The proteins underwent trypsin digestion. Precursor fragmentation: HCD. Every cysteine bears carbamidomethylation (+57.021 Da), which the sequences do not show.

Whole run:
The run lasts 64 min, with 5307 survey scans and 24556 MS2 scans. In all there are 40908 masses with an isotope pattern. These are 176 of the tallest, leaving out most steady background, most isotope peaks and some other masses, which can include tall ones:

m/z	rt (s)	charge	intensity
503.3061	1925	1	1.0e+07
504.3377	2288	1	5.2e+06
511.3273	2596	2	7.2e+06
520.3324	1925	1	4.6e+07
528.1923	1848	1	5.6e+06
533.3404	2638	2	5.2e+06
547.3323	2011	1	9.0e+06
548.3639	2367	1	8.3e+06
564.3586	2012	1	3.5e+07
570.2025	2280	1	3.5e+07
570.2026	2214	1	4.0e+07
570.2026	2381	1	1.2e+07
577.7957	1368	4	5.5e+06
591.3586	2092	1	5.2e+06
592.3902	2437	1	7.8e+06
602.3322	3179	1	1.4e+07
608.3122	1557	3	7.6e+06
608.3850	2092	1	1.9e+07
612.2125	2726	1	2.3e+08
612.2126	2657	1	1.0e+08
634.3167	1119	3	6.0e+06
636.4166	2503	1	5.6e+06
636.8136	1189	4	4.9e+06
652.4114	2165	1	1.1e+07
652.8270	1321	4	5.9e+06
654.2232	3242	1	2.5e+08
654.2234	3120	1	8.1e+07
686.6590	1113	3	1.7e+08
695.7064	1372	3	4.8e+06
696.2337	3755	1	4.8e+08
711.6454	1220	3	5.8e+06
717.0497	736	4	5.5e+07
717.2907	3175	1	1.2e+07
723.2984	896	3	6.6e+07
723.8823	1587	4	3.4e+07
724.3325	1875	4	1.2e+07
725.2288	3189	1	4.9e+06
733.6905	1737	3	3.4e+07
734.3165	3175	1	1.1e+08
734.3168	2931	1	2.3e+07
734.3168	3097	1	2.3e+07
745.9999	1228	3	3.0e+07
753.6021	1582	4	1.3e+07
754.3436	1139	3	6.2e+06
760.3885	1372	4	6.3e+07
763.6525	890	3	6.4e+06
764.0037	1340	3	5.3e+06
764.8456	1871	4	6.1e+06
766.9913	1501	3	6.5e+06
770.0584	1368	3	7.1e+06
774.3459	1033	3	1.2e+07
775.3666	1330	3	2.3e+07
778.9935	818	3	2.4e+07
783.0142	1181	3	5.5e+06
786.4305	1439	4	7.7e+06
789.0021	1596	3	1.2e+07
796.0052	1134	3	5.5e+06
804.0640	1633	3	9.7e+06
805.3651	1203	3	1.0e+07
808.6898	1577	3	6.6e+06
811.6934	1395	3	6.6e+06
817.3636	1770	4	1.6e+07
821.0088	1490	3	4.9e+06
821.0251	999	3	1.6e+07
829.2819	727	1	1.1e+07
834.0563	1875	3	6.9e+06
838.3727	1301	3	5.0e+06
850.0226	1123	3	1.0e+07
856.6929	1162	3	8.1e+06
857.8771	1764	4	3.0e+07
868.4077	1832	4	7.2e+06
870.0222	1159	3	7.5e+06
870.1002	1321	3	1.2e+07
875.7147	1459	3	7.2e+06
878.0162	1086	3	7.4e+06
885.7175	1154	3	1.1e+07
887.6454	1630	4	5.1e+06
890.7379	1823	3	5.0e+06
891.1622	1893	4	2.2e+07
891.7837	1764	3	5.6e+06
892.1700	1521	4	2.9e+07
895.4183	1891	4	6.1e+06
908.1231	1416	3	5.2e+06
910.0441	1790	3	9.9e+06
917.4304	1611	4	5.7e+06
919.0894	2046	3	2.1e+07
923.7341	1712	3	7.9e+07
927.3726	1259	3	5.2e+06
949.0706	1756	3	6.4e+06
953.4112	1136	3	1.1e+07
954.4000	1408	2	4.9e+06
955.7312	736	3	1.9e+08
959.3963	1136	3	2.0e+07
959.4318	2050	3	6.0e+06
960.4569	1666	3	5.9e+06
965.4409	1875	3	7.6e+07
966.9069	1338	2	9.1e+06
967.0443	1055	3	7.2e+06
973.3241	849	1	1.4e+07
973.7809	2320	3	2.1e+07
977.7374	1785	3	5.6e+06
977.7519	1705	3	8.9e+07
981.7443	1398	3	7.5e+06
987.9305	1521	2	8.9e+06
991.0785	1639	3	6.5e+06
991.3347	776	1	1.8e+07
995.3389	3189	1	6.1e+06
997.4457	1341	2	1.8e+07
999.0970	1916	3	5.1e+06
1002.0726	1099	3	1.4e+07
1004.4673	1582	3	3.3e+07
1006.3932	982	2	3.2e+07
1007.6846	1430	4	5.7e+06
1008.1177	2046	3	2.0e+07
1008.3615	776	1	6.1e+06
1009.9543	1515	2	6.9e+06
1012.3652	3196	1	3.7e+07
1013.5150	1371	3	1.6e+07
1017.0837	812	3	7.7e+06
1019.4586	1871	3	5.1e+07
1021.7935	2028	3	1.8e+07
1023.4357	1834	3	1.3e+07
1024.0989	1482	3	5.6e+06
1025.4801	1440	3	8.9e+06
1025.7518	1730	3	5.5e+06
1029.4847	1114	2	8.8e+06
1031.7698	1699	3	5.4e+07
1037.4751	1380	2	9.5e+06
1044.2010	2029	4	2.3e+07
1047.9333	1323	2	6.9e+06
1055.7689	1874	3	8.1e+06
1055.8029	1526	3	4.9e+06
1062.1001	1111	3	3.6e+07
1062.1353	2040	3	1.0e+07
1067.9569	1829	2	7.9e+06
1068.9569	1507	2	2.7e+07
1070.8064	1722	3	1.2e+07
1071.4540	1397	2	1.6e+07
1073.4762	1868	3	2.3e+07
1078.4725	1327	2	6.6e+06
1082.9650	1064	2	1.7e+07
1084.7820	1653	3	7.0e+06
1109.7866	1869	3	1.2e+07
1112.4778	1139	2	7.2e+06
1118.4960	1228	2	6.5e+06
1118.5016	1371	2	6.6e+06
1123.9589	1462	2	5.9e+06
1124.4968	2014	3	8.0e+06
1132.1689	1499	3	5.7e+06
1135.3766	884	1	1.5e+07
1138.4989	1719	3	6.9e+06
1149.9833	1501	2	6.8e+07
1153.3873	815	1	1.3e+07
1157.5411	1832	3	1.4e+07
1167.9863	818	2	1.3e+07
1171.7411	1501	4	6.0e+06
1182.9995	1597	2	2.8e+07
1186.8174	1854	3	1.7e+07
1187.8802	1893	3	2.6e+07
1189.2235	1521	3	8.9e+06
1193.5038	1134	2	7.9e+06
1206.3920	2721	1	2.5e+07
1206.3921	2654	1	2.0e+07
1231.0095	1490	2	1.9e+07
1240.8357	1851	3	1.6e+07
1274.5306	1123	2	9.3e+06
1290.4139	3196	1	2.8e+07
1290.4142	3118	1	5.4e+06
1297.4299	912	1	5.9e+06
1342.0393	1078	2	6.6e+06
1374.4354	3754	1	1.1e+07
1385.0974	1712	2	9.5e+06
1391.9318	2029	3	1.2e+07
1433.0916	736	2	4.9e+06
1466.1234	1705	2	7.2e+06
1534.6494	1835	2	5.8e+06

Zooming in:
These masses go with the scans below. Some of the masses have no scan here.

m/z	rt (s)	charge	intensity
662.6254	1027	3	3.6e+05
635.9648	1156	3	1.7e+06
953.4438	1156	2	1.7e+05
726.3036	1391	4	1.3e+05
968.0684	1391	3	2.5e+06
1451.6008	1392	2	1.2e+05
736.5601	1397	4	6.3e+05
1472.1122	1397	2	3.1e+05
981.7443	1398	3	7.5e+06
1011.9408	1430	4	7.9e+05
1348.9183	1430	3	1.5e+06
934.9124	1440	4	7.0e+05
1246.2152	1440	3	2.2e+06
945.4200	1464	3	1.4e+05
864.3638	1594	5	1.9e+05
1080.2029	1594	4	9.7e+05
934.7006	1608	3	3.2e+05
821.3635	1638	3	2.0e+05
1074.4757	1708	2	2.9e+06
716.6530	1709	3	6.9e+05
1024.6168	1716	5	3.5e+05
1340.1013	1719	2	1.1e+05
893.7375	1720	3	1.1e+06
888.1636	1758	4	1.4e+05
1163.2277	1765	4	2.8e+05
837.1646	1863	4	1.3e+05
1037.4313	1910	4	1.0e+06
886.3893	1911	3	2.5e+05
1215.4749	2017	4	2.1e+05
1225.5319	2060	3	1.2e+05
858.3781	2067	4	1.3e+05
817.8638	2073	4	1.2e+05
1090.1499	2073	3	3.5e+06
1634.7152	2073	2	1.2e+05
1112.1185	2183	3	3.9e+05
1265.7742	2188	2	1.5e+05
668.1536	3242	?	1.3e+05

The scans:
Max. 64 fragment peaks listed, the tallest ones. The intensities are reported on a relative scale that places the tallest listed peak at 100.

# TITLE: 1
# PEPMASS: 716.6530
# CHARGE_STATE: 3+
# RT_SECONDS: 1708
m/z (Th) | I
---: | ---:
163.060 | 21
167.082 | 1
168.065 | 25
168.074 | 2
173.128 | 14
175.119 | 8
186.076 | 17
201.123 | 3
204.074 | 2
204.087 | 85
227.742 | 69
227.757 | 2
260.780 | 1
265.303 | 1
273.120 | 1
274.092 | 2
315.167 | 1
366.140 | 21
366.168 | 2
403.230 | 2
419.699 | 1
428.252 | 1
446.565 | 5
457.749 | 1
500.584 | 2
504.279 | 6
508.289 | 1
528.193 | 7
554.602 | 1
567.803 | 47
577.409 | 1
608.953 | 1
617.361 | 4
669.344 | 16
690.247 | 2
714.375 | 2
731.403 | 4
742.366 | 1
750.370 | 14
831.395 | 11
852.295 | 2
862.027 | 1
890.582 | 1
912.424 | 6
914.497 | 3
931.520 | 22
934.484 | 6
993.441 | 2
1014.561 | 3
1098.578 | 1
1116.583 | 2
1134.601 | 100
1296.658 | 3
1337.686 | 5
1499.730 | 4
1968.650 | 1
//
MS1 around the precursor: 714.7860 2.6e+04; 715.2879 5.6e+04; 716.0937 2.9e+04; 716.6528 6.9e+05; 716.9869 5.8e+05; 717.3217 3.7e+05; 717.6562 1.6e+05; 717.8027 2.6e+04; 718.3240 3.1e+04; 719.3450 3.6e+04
Explained peaks: 168.065 -> oxonium HexNAc-2H2O | 173.128 -> a2 | 175.119 -> y1 | 186.076 -> oxonium HexNAc-H2O | 201.123 -> b2 | 204.087 -> oxonium HexNAc | 273.120 -> y2-NH3 | 315.167 -> b3 | 366.140 -> oxonium HexHexNAc | 403.230 -> y3 | 428.252 -> b4 | 446.565 -> Y2+++ | 500.584 -> Y3+++ | 504.279 -> y4 | 528.193 -> oxonium Hex2HexNAc | 554.602 -> Y4+++ | 567.803 -> Y1++ | 617.361 -> y5 | 669.344 -> Y2++ | 714.375 -> y6-NH3 | 731.403 -> y6 | 750.370 -> Y3++ | 831.395 -> Y4++ | 912.424 -> Y5++ | 931.520 -> Y0 | 1134.601 -> Y1 | 1337.686 -> Y2 | 1499.730 -> Y3
Candidate: SIN(HexNAc2Hex5)LTLDR
Assignment confidence: high

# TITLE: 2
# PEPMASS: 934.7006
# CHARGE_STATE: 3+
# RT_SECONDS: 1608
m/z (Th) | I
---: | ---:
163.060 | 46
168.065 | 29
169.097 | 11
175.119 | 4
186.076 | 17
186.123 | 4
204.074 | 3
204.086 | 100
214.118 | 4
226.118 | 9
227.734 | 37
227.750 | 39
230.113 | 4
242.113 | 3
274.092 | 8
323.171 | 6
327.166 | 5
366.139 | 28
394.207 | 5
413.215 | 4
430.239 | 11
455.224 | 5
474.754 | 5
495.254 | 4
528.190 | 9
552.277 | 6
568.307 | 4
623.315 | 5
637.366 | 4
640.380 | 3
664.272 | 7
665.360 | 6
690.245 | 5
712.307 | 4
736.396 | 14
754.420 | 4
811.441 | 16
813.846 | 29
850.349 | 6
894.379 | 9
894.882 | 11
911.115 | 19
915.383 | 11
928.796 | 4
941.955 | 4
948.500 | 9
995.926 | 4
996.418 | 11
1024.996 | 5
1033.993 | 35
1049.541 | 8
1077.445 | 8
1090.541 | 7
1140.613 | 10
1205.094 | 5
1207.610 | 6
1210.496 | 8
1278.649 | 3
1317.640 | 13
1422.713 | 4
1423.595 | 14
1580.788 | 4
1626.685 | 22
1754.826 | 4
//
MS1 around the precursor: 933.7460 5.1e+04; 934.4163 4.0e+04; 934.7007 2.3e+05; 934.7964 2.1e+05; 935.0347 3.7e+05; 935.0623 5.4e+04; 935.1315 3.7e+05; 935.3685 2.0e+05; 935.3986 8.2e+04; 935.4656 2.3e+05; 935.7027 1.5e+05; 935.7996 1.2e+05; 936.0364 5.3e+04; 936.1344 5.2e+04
Explained peaks: 168.065 -> oxonium HexNAc-2H2O | 186.076 -> oxonium HexNAc-H2O | 186.123 -> a2 | 204.086 -> oxonium HexNAc | 214.118 -> b2 | 366.139 -> oxonium HexHexNAc | 528.190 -> oxonium Hex2HexNAc | 664.272 -> y5 | 712.307 -> Y0++ | 813.846 -> Y1++ | 850.349 -> y6 | 915.383 -> Y2++ | 996.418 -> Y3++ | 1077.445 -> Y4++ | 1210.496 -> y9 | 1423.595 -> Y0 | 1626.685 -> Y1
Candidate: N(HexNAc2Hex6)VSCLWCNENK
Assignment confidence: high

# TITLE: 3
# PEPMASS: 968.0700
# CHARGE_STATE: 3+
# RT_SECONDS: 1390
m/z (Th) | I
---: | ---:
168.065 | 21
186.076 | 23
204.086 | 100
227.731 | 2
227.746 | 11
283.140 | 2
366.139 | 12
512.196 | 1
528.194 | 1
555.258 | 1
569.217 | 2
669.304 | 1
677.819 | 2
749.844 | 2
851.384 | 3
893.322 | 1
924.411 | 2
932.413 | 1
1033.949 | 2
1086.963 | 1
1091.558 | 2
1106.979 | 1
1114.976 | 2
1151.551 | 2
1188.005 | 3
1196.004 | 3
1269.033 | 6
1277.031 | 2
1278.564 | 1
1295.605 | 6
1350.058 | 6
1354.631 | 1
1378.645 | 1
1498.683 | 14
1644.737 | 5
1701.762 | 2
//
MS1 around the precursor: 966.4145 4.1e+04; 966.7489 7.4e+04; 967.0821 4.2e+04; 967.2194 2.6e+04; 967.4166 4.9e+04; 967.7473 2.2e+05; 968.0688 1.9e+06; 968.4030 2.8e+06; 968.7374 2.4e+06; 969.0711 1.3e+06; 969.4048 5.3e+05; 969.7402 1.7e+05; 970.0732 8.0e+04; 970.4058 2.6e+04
Explained peaks: 168.065 -> oxonium HexNAc-2H2O | 186.076 -> oxonium HexNAc-H2O | 204.086 -> oxonium HexNAc | 283.140 -> int PGQ | 366.139 -> oxonium HexHexNAc | 512.196 -> oxonium HexHexNAcFuc | 528.194 -> oxonium Hex2HexNAc | 555.258 -> y4 | 669.304 -> y5 | 749.844 -> Y1++ | 851.384 -> Y2++ | 924.411 -> Y2+Fuc++ | 932.413 -> Y3++ | 1151.551 -> y10 | 1295.605 -> Y0 | 1498.683 -> Y1 | 1644.737 -> Y1+Fuc | 1701.762 -> Y2
Candidate: GSPGQTVN(HexNAc4Hex4Fuc1)FTCK
Assignment confidence: high

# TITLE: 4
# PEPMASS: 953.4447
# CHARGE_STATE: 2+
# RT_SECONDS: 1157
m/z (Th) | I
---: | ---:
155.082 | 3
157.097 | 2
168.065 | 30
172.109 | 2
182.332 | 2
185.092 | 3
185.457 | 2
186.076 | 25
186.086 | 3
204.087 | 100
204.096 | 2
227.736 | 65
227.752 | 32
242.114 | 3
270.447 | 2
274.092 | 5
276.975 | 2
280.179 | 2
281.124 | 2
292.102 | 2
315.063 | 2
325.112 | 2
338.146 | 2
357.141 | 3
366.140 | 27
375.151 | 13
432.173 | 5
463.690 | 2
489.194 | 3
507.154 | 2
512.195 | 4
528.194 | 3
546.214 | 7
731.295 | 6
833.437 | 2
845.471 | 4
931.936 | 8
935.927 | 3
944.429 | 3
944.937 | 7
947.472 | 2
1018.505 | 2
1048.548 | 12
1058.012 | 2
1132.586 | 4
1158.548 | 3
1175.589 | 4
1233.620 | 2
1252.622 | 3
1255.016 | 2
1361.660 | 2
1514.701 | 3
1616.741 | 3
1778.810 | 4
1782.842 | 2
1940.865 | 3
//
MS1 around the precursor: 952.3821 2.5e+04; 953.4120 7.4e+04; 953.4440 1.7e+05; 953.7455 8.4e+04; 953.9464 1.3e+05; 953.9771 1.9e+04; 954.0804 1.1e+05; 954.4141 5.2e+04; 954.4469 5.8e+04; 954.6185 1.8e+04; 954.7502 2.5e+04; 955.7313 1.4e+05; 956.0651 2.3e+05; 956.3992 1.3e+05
Explained peaks: 357.141 -> y4-H2O | 375.151 -> y4 | 432.173 -> y5 | 489.194 -> y6 | 546.214 -> y7 | 731.295 -> y10 | 947.472 -> b13 | 1018.505 -> b14
Candidate: KGPGPGGPGGAGGARGGAGGGPSGD isolated at M+1
Assignment confidence: high

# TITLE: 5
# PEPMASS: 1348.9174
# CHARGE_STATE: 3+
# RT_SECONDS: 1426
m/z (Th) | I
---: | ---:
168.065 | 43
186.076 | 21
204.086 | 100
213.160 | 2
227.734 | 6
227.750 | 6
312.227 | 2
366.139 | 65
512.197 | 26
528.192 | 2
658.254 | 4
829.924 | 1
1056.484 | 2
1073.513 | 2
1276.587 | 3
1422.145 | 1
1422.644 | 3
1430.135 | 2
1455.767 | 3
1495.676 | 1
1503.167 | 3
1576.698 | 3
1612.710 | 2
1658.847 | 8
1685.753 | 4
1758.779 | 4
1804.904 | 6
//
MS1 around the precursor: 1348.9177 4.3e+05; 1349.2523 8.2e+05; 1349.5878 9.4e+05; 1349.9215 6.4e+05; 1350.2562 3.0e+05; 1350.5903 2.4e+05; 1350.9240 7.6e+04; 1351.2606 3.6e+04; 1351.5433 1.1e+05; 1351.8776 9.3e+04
Explained peaks: 168.065 -> oxonium HexNAc-2H2O | 186.076 -> oxonium HexNAc-H2O | 204.086 -> oxonium HexNAc | 213.160 -> b2 | 312.227 -> b3 | 366.139 -> oxonium HexHexNAc | 512.197 -> oxonium HexHexNAcFuc | 528.192 -> oxonium Hex2HexNAc | 829.924 -> Y1++ | 1056.484 -> y10-NH3 | 1073.513 -> y10 | 1455.767 -> Y0 | 1658.847 -> Y1 | 1804.904 -> Y1+Fuc
Candidate: VLVAPPSEEANTTK plus an N-glycan near 2588 Da; its composition is open, taking the precursor as the M+1 isotope peak
Assignment confidence: high

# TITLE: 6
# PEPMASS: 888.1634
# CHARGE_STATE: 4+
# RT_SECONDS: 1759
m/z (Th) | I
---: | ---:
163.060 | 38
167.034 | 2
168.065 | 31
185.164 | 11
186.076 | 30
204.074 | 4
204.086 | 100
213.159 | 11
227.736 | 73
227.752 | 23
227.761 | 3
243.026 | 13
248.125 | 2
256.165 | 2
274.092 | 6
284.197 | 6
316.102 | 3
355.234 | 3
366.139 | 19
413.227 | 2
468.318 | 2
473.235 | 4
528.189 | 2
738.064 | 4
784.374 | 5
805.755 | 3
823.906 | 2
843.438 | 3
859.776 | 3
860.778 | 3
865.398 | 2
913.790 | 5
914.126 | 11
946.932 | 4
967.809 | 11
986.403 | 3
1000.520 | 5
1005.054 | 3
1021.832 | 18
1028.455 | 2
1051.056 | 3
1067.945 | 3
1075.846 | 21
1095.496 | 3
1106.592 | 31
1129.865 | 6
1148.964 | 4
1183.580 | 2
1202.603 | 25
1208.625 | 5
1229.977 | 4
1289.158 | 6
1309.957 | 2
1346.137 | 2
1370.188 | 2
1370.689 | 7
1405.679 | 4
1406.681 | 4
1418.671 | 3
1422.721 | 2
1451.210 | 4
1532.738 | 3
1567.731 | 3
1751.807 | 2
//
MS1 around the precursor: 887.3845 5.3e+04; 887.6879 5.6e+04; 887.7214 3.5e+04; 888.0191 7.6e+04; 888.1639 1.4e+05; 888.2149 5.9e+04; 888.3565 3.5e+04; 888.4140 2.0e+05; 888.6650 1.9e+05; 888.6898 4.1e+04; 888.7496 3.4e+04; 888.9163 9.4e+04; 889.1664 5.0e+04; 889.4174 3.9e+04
Explained peaks: 168.065 -> oxonium HexNAc-2H2O | 185.164 -> a2 | 186.076 -> oxonium HexNAc-H2O | 204.086 -> oxonium HexNAc | 213.159 -> b2 | 256.165 -> int AIA | 284.197 -> b3 | 355.234 -> int VAIA | 366.139 -> oxonium HexHexNAc | 413.227 -> y3 | 468.318 -> b5 | 473.235 -> int EKNT | 528.189 -> oxonium Hex2HexNAc | 738.064 -> Y1+++ | 805.755 -> Y2+++ | 843.438 -> y7 | 859.776 -> Y3+++ | 913.790 -> Y4+++ | 914.126 -> Y4+++ M+1 | 967.809 -> Y5+++ | 1005.054 -> Y0++ | 1106.592 -> Y1++ | 1289.158 -> Y3++ | 1370.188 -> Y4++ | 1370.689 -> Y4++ M+1 | 1451.210 -> Y5++
Candidate: LVAIAVIDEKN(HexNAc2Hex7)TSLEHTR
Assignment confidence: high

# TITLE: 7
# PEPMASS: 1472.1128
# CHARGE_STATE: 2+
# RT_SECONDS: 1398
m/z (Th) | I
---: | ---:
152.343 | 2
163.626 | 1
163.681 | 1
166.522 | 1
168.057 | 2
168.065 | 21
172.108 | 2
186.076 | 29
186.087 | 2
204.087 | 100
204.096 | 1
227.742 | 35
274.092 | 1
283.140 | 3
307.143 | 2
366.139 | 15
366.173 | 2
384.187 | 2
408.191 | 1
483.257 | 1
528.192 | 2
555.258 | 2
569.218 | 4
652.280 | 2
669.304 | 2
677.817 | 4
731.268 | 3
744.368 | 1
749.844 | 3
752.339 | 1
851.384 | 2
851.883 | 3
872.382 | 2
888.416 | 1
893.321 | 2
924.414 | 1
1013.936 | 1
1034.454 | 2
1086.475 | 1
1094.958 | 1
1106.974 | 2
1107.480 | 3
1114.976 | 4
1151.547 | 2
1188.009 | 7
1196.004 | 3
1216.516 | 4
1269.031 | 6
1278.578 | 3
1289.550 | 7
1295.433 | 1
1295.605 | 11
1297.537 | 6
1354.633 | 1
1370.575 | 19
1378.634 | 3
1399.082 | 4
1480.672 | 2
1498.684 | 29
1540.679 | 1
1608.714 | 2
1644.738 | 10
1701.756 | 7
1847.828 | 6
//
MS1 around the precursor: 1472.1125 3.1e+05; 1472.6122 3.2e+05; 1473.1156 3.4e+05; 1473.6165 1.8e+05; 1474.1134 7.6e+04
Explained peaks: 168.065 -> oxonium HexNAc-2H2O | 186.076 -> oxonium HexNAc-H2O | 186.087 -> int GQ | 204.087 -> oxonium HexNAc | 283.140 -> int PGQ | 307.143 -> y2 | 366.139 -> oxonium HexHexNAc | 384.187 -> int PGQT | 408.191 -> y3 | 483.257 -> int PGQTV | 528.192 -> oxonium Hex2HexNAc | 555.258 -> y4 | 652.280 -> y5-NH3 | 669.304 -> y5 | 749.844 -> Y1++ | 851.384 -> Y2++ | 851.883 -> Y2++ M+1 | 888.416 -> b9 | 924.414 -> Y2+Fuc++ | 1151.547 -> y10 | 1295.605 -> Y0 | 1498.684 -> Y1 | 1644.738 -> Y1+Fuc | 1701.756 -> Y2 | 1847.828 -> Y2+Fuc
Candidate: GSPGQTVN(HexNAc5Hex3Fuc1)FTCK
Assignment confidence: high

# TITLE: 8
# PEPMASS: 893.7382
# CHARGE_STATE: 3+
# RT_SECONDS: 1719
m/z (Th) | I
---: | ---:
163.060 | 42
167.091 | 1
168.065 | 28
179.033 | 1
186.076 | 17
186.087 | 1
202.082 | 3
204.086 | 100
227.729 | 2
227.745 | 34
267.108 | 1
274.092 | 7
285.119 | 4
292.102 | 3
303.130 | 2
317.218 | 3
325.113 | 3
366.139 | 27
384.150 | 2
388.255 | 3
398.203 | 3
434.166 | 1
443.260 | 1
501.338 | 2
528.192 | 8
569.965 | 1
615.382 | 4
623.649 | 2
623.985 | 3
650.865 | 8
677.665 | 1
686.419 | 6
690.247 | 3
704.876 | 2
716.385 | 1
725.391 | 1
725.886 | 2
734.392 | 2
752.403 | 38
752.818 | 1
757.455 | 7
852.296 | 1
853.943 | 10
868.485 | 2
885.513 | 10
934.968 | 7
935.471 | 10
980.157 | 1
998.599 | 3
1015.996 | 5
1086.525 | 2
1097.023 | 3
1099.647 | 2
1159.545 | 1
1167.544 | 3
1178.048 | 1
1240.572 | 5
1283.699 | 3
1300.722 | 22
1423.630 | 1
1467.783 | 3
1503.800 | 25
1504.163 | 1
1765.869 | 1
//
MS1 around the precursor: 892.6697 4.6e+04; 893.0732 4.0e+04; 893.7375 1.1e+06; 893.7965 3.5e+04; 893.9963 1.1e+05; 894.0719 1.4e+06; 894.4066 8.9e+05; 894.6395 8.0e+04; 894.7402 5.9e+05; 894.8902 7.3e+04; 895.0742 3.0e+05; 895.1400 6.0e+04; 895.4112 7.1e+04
Explained peaks: 168.065 -> oxonium HexNAc-2H2O | 186.076 -> oxonium HexNAc-H2O | 186.087 -> int AN | 202.082 -> b2 | 204.086 -> oxonium HexNAc | 285.119 -> b3-H2O | 303.130 -> b3 | 317.218 -> y3 | 366.139 -> oxonium HexHexNAc | 388.255 -> y4 | 398.203 -> b4-H2O | 443.260 -> y9++ | 501.338 -> y5 | 528.192 -> oxonium Hex2HexNAc | 615.382 -> y6 | 623.649 -> Y3+++ | 623.985 -> Y3+++ M+1 | 650.865 -> Y0++ | 677.665 -> Y4+++ | 686.419 -> y7 | 752.403 -> Y1++ | 757.455 -> y8 | 853.943 -> Y2++ | 868.485 -> y9-NH3 | 885.513 -> y9 | 934.968 -> Y3++ | 935.471 -> Y3++ M+1 | 998.599 -> y10 | 1015.996 -> Y4++ | 1097.023 -> Y5++ | 1099.647 -> y11 | 1300.722 -> Y0 | 1503.800 -> Y1
Candidate: NSTIQAANLAGLK with an N-glycan of about 1378 Da, composition not settled
Assignment confidence: high

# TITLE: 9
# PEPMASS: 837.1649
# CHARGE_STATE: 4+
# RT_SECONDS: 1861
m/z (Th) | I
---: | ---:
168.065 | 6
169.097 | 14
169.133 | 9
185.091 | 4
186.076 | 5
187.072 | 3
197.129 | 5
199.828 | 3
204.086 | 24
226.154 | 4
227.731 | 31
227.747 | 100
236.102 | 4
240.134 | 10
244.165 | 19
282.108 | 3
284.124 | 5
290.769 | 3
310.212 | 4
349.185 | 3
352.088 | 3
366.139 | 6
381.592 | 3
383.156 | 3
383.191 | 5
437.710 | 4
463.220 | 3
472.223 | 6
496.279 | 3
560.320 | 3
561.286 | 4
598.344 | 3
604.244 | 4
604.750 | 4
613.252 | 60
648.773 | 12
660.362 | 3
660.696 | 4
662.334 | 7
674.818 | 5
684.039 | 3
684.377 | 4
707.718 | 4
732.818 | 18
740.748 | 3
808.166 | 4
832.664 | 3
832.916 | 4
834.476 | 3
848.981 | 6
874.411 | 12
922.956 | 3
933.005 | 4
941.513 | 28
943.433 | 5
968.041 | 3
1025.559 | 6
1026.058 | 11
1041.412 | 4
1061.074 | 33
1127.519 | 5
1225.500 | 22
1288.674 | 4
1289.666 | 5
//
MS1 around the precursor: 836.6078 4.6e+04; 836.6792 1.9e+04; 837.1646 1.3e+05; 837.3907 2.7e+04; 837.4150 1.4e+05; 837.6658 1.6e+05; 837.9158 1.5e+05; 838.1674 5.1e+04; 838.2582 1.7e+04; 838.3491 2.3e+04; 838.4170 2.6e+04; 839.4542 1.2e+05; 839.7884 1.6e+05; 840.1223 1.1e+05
Explained peaks: 169.097 -> int PA | 169.133 -> int PV-CO | 185.091 -> int PS | 187.072 -> b2 | 197.129 -> int PV | 226.154 -> y2-H2O | 240.134 -> int PAA | 244.165 -> y2 | 284.124 -> b3 | 310.212 -> int PVL | 352.088 -> int PSS(ph) | 383.191 -> b4 | 437.710 -> y8++ | 472.223 -> y9-H3PO4++ | 496.279 -> b5 | 561.286 -> y5 | 604.244 -> y11-H2O++ | 604.750 -> y11-H2O++ M+1 | 613.252 -> y11++ | 648.773 -> y12++ | 660.362 -> b19+++ | 660.696 -> b19+++ M+1 | 662.334 -> y6 | 684.039 -> b20+++ | 684.377 -> b20+++ M+1 | 707.718 -> b21+++ | 732.818 -> y14++ | 832.664 -> parent-H2O++++ | 832.916 -> parent-NH3++++ | 874.411 -> y8 | 933.005 -> b18-NH3++ | 941.513 -> b18++ | 943.433 -> y9-H3PO4 | 1025.559 -> b20++ | 1026.058 -> b20++ M+1 | 1041.412 -> y9 | 1061.074 -> b21++ | 1127.519 -> y11-H3PO4 | 1225.500 -> y11 | 1288.674 -> b12 | 1289.666 -> b12 M+1
Candidate: ADPVLLNNHSNLKPAPTVPAAPSS(ph)PDTTSEPK
Assignment confidence: high

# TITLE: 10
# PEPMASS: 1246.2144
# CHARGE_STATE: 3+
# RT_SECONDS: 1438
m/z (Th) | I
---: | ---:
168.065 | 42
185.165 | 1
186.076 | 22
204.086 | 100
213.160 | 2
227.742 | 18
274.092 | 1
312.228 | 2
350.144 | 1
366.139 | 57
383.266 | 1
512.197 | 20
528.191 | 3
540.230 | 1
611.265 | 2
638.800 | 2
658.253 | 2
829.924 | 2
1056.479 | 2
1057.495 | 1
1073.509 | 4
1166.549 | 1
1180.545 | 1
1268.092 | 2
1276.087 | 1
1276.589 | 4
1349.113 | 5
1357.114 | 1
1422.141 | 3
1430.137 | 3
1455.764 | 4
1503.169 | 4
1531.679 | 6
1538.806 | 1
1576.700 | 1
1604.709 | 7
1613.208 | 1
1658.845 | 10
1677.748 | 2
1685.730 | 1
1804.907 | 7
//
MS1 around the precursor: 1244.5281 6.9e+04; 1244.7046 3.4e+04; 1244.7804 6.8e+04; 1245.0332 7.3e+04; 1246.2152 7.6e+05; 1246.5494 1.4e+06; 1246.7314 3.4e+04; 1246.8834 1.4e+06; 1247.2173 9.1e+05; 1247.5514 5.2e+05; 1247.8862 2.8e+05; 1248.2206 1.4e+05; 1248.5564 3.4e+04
Explained peaks: 168.065 -> oxonium HexNAc-2H2O | 185.165 -> a2 | 186.076 -> oxonium HexNAc-H2O | 204.086 -> oxonium HexNAc | 213.160 -> b2 | 312.228 -> b3 | 366.139 -> oxonium HexHexNAc | 383.266 -> b4 | 512.197 -> oxonium HexHexNAcFuc | 528.191 -> oxonium Hex2HexNAc | 540.230 -> int PPSEE | 611.265 -> int PPSEEA | 829.924 -> Y1++ | 1056.479 -> y10-NH3 | 1073.509 -> y10 | 1455.764 -> Y0 | 1658.845 -> Y1 | 1804.907 -> Y1+Fuc
Candidate: VLVAPPSEEANTTK carrying about 2280 Da of N-glycan of unsettled composition, taking the precursor as the M+1 isotope peak
Assignment confidence: high

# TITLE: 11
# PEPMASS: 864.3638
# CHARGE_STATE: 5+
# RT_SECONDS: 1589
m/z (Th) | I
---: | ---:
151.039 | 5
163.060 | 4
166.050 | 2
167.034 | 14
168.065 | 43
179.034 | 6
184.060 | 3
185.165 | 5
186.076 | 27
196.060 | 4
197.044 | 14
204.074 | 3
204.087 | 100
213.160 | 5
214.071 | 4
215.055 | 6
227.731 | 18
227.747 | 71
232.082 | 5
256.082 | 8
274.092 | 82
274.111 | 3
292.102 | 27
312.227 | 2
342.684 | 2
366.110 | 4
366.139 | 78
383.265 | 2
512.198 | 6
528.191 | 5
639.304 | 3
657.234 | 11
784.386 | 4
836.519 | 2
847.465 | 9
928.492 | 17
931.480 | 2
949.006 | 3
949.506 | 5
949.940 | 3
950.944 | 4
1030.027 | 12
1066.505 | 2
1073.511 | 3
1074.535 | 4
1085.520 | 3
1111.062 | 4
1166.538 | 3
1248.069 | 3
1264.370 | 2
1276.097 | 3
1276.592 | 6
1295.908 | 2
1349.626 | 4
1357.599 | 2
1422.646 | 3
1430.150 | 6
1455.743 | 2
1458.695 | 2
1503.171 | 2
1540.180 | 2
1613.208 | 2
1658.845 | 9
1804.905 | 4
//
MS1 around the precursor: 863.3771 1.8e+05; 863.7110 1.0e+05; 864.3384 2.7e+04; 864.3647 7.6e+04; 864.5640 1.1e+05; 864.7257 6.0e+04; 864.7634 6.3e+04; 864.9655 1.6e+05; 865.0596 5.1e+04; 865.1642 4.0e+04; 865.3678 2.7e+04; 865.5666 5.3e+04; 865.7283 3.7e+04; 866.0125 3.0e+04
Explained peaks: 168.065 -> oxonium HexNAc-2H2O | 185.165 -> a2 | 186.076 -> oxonium HexNAc-H2O | 204.087 -> oxonium HexNAc | 213.160 -> b2 | 274.092 -> oxonium NeuAc-H2O | 292.102 -> oxonium NeuAc | 312.227 -> b3 | 366.139 -> oxonium HexHexNAc | 383.265 -> b4 | 512.198 -> oxonium HexHexNAcFuc | 528.191 -> oxonium Hex2HexNAc | 657.234 -> oxonium HexHexNAcNeuAc | 931.480 -> Y2++ | 1073.511 -> y10 | 1455.743 -> Y0 | 1658.845 -> Y1 | 1804.905 -> Y1+Fuc
Candidate: VLVAPPSEEANTTK plus an N-glycan near 2862 Da; its composition is open
Assignment confidence: high

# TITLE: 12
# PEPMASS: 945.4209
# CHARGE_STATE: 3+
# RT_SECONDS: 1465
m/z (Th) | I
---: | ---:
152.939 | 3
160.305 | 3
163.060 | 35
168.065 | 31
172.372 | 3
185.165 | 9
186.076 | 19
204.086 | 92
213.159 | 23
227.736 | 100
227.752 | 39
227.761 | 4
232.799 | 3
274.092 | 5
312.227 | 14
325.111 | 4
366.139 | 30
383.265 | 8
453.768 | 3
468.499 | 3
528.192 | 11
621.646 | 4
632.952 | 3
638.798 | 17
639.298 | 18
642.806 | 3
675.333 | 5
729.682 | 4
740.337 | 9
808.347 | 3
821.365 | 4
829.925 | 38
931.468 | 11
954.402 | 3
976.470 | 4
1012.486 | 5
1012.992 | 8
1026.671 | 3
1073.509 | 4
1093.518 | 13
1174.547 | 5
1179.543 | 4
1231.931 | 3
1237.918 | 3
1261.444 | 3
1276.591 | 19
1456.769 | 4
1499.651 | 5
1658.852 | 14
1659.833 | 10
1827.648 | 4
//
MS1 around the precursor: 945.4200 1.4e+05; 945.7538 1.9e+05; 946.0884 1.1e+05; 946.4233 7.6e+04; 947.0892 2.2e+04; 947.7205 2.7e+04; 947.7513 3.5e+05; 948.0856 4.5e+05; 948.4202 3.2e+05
Explained peaks: 168.065 -> oxonium HexNAc-2H2O | 185.165 -> a2 | 186.076 -> oxonium HexNAc-H2O | 204.086 -> oxonium HexNAc | 213.159 -> b2 | 312.227 -> b3 | 366.139 -> oxonium HexHexNAc | 383.265 -> b4 | 528.192 -> oxonium Hex2HexNAc | 675.333 -> Y3+++ | 829.925 -> Y1++ | 931.468 -> Y2++ | 1012.486 -> Y3++ | 1012.992 -> Y3++ M+1 | 1073.509 -> y10 | 1093.518 -> Y4++ | 1174.547 -> Y5++ | 1658.852 -> Y1
Candidate: VLVAPPSEEAN(HexNAc2Hex6)TTK
Assignment confidence: high

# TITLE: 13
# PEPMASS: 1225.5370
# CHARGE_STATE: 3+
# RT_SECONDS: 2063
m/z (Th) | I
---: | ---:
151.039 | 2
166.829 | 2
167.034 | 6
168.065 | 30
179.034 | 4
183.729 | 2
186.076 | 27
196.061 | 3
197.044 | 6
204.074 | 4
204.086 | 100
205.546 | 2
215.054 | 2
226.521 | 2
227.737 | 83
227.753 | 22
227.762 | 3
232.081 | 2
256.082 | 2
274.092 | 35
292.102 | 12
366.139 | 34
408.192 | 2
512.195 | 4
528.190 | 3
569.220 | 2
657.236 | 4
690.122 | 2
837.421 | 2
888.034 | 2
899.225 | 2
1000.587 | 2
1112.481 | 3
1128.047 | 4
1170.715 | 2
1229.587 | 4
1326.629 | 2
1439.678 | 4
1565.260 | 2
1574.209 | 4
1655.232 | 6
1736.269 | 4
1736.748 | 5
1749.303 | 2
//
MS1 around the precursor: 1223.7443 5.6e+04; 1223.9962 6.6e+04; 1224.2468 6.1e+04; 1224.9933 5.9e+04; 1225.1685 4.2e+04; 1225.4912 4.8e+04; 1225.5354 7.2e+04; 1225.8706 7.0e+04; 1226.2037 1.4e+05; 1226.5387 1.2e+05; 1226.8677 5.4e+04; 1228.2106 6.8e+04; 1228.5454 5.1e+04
Explained peaks: 168.065 -> oxonium HexNAc-2H2O | 186.076 -> oxonium HexNAc-H2O | 204.086 -> oxonium HexNAc | 366.139 -> oxonium HexHexNAc | 408.192 -> y3 | 528.190 -> oxonium Hex2HexNAc | 837.421 -> y8 | 1112.481 -> y10 | 1128.047 -> Y1++ | 1229.587 -> Y2++ | 1326.629 -> y12 | 1439.678 -> y13
Candidate: AQNVSILTLCDATTGVCTK with an N-glycan of about 1623 Da, composition not settled
Assignment confidence: high

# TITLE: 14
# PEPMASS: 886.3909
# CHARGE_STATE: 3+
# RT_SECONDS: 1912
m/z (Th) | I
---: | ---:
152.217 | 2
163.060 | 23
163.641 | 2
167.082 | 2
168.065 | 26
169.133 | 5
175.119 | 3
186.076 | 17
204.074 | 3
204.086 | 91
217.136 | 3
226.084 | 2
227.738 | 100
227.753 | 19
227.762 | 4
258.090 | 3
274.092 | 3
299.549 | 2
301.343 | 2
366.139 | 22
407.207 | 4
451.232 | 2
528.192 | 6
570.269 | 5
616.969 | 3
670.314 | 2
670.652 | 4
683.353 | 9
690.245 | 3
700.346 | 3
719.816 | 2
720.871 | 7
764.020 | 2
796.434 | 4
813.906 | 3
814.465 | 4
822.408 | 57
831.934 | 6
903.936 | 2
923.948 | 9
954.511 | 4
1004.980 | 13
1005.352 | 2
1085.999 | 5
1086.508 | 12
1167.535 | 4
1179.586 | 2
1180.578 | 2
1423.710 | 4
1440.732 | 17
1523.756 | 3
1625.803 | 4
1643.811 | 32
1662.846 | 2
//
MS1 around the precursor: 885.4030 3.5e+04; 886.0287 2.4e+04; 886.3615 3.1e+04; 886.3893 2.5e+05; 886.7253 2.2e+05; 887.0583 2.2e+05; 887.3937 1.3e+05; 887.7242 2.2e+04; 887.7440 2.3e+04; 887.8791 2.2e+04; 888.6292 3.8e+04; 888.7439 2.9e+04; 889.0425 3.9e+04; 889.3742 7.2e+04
Explained peaks: 168.065 -> oxonium HexNAc-2H2O | 175.119 -> y1 | 186.076 -> oxonium HexNAc-H2O | 204.086 -> oxonium HexNAc | 217.136 -> a2 | 366.139 -> oxonium HexHexNAc | 407.207 -> y3 | 528.192 -> oxonium Hex2HexNAc | 570.269 -> y4 | 670.314 -> Y3+++ | 670.652 -> Y3+++ M+1 | 683.353 -> y5 | 720.871 -> Y0++ | 796.434 -> y6 | 822.408 -> Y1++ | 923.948 -> Y2++ | 954.511 -> y8 | 1004.980 -> Y3++ | 1085.999 -> Y4++ | 1086.508 -> Y4++ M+1 | 1179.586 -> y10-NH3 | 1440.732 -> Y0 | 1643.811 -> Y1
Candidate: LMQN(HexNAc2Hex5)GTILYTMR
Assignment confidence: high

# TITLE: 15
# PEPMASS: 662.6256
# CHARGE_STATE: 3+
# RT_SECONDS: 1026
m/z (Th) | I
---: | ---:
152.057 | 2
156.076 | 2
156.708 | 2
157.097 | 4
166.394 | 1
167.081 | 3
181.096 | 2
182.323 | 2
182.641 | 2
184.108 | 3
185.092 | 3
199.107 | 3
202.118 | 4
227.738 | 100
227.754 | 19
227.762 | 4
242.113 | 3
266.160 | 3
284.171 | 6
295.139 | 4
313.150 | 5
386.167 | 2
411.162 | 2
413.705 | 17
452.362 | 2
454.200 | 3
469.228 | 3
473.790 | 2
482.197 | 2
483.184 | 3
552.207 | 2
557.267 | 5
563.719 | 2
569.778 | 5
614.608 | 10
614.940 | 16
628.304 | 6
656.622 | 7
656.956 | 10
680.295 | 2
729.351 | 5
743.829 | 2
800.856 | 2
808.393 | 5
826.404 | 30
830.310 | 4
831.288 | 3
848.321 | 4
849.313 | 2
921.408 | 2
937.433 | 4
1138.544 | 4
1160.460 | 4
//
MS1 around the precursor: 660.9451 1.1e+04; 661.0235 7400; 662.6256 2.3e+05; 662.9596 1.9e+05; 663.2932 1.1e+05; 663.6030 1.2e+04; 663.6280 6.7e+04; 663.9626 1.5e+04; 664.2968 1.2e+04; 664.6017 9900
Explained peaks: 157.097 -> int PS-CO | 167.081 -> int PS-H2O | 181.096 -> int TP-H2O | 185.092 -> int PS | 199.107 -> int TP | 242.113 -> b3 | 266.160 -> y2-H2O | 284.171 -> y2 | 295.139 -> int PSQ-H2O | 313.150 -> int PSQ | 386.167 -> b5 | 411.162 -> int SGEH | 413.705 -> y8++ | 482.197 -> b6-H2O | 483.184 -> b6-NH3 | 557.267 -> y5 | 569.778 -> y11++ | 614.608 -> y18+++ | 614.940 -> y18+++ M+1 | 628.304 -> y6 | 656.622 -> parent-H2O+++ | 656.956 -> parent-H2O+++ M+1 | 729.351 -> y7 | 743.829 -> y14++ | 800.856 -> y15++ | 808.393 -> y8-H2O | 826.404 -> y8 | 830.310 -> b9-H2O | 831.288 -> b9-NH3 | 848.321 -> b9 | 921.408 -> y18++ | 937.433 -> y9-NH3 | 1138.544 -> y11 | 1160.460 -> b12
Candidate: SGPSGNSCTPSQPTASGEHK
Assignment confidence: very high

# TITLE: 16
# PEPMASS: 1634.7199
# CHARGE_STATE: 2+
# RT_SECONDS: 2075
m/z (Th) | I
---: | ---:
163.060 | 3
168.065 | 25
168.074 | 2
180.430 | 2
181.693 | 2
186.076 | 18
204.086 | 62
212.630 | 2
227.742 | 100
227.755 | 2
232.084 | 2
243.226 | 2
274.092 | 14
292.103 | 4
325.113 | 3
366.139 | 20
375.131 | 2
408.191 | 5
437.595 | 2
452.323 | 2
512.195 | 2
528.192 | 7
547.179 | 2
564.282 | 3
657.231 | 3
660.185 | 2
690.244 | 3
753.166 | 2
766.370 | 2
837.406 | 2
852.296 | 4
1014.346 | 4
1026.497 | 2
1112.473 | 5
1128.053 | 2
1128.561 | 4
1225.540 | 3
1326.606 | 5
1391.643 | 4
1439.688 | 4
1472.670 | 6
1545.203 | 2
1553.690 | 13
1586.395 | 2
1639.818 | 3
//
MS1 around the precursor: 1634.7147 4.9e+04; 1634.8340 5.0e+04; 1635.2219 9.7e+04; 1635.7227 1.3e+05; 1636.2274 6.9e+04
Explained peaks: 168.065 -> oxonium HexNAc-2H2O | 186.076 -> oxonium HexNAc-H2O | 204.086 -> oxonium HexNAc | 366.139 -> oxonium HexHexNAc | 408.191 -> y3 | 528.192 -> oxonium Hex2HexNAc | 564.282 -> y5 | 766.370 -> y7 | 837.406 -> y8 | 1112.473 -> y10 | 1128.053 -> Y1++ | 1128.561 -> Y1++ M+1 | 1326.606 -> y12 | 1391.643 -> Y4++ | 1439.688 -> y13 | 1472.670 -> Y5++ | 1639.818 -> y15
Candidate: AQNVSILTLCDATTGVCTK with an N-glycan of about 1216 Da, composition not settled
Assignment confidence: high

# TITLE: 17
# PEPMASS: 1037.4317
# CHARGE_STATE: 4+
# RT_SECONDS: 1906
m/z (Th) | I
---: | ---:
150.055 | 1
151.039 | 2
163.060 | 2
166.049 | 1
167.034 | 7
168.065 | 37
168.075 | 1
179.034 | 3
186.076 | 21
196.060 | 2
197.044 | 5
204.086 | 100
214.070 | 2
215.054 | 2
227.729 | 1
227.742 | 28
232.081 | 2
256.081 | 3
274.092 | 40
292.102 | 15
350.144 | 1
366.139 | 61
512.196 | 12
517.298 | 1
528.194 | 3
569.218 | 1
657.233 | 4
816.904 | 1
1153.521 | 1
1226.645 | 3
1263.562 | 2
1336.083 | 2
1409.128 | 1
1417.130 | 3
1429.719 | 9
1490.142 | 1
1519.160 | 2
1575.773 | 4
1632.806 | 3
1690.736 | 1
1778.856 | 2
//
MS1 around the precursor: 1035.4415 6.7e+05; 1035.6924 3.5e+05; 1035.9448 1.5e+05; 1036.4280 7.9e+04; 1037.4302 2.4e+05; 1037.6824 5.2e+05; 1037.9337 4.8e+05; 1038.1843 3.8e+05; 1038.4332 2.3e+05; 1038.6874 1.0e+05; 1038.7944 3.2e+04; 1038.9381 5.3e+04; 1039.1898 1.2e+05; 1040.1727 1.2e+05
Explained peaks: none made
Candidate: no peptide assigned

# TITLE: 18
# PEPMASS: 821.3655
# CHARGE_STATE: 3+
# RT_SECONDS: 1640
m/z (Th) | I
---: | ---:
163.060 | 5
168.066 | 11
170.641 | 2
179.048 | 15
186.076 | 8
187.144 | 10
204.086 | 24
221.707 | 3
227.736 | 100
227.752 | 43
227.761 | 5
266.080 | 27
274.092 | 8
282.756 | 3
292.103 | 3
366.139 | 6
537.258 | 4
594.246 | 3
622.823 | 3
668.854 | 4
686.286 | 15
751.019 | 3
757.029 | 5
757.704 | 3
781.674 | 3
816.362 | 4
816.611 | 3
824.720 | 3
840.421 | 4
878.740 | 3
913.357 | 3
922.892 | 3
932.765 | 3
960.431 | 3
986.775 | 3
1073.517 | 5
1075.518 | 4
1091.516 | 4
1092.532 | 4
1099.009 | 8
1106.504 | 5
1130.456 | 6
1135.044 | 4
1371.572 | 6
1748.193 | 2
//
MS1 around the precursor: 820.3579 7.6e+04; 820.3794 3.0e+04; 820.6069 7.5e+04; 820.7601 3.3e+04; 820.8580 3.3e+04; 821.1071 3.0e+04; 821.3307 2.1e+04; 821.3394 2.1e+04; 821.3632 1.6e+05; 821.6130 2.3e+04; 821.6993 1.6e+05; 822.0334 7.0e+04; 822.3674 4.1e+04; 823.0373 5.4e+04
Explained peaks: 179.048 -> y1 | 187.144 -> a2 | 266.080 -> y2 | 594.246 -> y11++ | 686.286 -> y13++ | 960.431 -> b10-H2O | 1073.517 -> b11-H2O | 1091.516 -> b11 | 1099.009 -> b22++ | 1130.456 -> y10 | 1371.572 -> y13
Candidate: TLSQSSESGTLPSGPPGHTM(ox)EVSC
Assignment confidence: low

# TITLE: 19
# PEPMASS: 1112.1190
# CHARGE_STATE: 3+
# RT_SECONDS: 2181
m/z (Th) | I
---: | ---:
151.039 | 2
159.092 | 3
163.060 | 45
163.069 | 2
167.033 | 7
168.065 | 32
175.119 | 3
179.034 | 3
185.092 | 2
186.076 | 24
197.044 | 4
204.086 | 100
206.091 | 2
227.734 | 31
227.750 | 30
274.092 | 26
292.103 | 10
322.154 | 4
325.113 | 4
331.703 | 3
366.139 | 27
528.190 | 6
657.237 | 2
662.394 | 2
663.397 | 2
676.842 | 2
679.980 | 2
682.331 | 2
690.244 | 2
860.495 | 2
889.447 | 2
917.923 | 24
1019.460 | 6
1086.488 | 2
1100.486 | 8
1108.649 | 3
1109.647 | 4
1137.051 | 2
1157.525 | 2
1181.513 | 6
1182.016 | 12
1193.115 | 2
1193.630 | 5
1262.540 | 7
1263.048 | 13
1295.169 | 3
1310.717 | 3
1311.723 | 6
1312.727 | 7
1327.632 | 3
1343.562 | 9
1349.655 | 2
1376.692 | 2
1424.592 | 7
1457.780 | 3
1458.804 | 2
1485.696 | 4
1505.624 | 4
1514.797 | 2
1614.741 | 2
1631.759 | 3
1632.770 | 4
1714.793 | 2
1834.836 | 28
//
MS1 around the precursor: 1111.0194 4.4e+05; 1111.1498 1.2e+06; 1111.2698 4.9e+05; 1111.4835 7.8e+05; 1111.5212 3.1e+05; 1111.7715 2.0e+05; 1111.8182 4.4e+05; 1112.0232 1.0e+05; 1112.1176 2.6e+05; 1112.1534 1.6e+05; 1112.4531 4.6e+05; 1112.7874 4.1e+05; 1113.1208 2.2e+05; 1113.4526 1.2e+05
Explained peaks: none made
Candidate: no peptide assigned

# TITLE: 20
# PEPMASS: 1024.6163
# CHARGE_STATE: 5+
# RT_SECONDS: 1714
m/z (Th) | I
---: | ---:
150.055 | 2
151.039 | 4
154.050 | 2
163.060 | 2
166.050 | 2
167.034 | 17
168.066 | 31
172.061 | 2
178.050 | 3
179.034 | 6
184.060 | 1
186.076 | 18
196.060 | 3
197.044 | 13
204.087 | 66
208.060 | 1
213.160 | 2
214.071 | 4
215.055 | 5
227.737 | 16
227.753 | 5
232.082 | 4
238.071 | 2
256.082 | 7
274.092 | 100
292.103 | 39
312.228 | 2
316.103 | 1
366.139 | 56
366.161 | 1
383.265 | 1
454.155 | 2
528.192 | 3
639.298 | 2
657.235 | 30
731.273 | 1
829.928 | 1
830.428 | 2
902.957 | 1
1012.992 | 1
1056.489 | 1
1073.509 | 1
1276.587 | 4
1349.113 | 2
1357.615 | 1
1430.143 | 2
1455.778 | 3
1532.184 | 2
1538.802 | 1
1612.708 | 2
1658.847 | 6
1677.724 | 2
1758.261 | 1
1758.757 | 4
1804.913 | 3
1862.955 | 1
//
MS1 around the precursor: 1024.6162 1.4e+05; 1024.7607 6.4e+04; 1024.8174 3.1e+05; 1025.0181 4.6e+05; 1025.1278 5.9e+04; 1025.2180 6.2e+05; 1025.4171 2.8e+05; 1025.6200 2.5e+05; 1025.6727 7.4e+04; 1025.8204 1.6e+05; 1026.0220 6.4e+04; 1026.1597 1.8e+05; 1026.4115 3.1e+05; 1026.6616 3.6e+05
Explained peaks: 168.066 -> oxonium HexNAc-2H2O | 186.076 -> oxonium HexNAc-H2O | 204.087 -> oxonium HexNAc | 213.160 -> b2 | 274.092 -> oxonium NeuAc-H2O | 292.103 -> oxonium NeuAc | 312.228 -> b3 | 366.139 -> oxonium HexHexNAc | 383.265 -> b4 | 528.192 -> oxonium Hex2HexNAc | 657.235 -> oxonium HexHexNAcNeuAc | 829.928 -> Y1++ | 830.428 -> Y1++ M+1 | 902.957 -> Y1+Fuc++ | 1056.489 -> y10-NH3 | 1073.509 -> y10 | 1455.778 -> Y0 | 1658.847 -> Y1 | 1804.913 -> Y1+Fuc
Candidate: VLVAPPSEEAN(HexNAc6Hex7Fuc1NeuAc4)TTK
Assignment confidence: high

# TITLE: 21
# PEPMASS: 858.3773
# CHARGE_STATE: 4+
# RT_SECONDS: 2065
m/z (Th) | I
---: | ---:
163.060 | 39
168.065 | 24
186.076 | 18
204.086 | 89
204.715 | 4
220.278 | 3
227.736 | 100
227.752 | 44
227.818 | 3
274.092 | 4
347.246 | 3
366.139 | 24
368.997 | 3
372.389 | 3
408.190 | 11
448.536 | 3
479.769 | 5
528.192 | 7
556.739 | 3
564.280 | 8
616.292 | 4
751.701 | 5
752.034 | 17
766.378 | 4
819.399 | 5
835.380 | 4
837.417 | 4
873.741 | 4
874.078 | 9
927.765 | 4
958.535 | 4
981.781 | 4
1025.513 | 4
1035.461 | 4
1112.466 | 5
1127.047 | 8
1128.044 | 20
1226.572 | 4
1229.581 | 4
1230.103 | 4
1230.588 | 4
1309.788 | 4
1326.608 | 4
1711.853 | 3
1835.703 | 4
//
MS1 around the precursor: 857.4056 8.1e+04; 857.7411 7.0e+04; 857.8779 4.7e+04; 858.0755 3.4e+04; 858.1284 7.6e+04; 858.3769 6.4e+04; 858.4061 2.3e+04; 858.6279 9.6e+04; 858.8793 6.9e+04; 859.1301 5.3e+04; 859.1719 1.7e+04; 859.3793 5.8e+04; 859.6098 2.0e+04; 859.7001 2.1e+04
Explained peaks: 168.065 -> oxonium HexNAc-2H2O | 186.076 -> oxonium HexNAc-H2O | 204.086 -> oxonium HexNAc | 366.139 -> oxonium HexHexNAc | 408.190 -> y3 | 528.192 -> oxonium Hex2HexNAc | 556.739 -> y10++ | 564.280 -> y5 | 766.378 -> y7 | 819.399 -> y8-H2O | 837.417 -> y8 | 874.078 -> Y3+++ | 1112.466 -> y10 | 1128.044 -> Y1++ | 1229.581 -> Y2++ | 1326.608 -> y12
Candidate: AQN(HexNAc2Hex6)VSILTLCDATTGVCTK
Assignment confidence: high

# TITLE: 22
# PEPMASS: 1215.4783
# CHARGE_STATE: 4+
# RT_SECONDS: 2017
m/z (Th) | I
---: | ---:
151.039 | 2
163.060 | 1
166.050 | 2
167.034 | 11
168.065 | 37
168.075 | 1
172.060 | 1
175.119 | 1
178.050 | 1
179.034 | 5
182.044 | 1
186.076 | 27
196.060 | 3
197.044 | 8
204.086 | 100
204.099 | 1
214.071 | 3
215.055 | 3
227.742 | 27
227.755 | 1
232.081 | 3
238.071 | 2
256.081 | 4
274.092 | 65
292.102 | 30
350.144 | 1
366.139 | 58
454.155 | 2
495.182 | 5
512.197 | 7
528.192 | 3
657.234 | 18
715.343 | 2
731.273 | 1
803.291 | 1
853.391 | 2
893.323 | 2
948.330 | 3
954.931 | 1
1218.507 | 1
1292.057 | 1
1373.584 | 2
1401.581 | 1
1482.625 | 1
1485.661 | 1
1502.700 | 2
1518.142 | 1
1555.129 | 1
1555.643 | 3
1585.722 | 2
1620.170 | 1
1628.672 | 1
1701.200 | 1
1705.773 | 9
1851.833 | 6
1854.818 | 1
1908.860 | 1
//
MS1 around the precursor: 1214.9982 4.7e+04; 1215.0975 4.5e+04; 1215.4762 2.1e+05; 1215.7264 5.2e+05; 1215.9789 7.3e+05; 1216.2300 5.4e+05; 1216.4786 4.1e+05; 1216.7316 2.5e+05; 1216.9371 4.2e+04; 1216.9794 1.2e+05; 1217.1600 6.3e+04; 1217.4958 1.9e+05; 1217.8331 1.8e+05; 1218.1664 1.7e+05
Explained peaks: none made
Candidate: no reliable match

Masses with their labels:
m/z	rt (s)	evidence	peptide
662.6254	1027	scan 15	SGPSGNSCTPSQPTASGEHK
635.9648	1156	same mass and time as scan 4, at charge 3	KGPGPGGPGGAGGARGGAGGGPSGD isolated at M+1
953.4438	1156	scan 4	KGPGPGGPGGAGGARGGAGGGPSGD isolated at M+1
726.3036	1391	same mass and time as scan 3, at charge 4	GSPGQTVN(HexNAc4Hex4Fuc1)FTCK
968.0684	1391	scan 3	GSPGQTVN(HexNAc4Hex4Fuc1)FTCK
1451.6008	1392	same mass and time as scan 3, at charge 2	GSPGQTVN(HexNAc4Hex4Fuc1)FTCK
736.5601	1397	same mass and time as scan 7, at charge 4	GSPGQTVN(HexNAc5Hex3Fuc1)FTCK
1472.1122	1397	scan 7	GSPGQTVN(HexNAc5Hex3Fuc1)FTCK
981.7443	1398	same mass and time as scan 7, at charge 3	GSPGQTVN(HexNAc5Hex3Fuc1)FTCK
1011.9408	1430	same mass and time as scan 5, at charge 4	VLVAPPSEEANTTK with an N-glycan of about 2588 Da, composition not settled, taking the precursor as the M+1 isotope peak
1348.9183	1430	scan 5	VLVAPPSEEANTTK plus an N-glycan near 2588 Da; its composition is open, taking the precursor as the M+1 isotope peak
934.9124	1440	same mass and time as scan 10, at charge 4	VLVAPPSEEANTTK carrying about 2280 Da of N-glycan of unsettled composition, taking the precursor as the M+1 isotope peak
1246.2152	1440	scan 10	VLVAPPSEEANTTK with an N-glycan of about 2280 Da, composition not settled, taking the precursor as the M+1 isotope peak
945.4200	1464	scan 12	VLVAPPSEEAN(HexNAc2Hex6)TTK
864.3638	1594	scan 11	VLVAPPSEEANTTK with an N-glycan of about 2862 Da, composition not settled
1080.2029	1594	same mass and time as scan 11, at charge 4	VLVAPPSEEANTTK with an N-glycan of about 2862 Da, composition not settled
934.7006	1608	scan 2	N(HexNAc2Hex6)VSCLWCNENK
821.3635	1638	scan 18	TLSQSSESGTLPSGPPGHTM(ox)EVSC (uncertain)
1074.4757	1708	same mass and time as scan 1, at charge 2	SIN(HexNAc2Hex5)LTLDR
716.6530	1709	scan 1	SIN(HexNAc2Hex5)LTLDR
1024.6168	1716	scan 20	VLVAPPSEEAN(HexNAc6Hex7Fuc1NeuAc4)TTK
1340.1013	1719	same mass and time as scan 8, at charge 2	NSTIQAANLAGLK carrying about 1378 Da of N-glycan of unsettled composition
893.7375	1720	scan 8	NSTIQAANLAGLK with an N-glycan of about 1378 Da, composition not settled
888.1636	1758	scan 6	LVAIAVIDEKN(HexNAc2Hex7)TSLEHTR
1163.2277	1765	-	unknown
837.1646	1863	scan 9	ADPVLLNNHSNLKPAPTVPAAPSS(ph)PDTTSEPK
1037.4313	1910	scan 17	unknown
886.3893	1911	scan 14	LMQN(HexNAc2Hex5)GTILYTMR
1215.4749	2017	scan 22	unknown
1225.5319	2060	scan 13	AQNVSILTLCDATTGVCTK with an N-glycan of about 1623 Da, composition not settled
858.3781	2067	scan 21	AQN(HexNAc2Hex6)VSILTLCDATTGVCTK
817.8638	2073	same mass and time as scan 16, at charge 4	AQNVSILTLCDATTGVCTK with an N-glycan of about 1216 Da, composition not settled
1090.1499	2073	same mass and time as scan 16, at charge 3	AQNVSILTLCDATTGVCTK plus an N-glycan near 1216 Da; its composition is open
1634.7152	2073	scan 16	AQNVSILTLCDATTGVCTK with an N-glycan of about 1216 Da, composition not settled
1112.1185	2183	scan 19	unknown
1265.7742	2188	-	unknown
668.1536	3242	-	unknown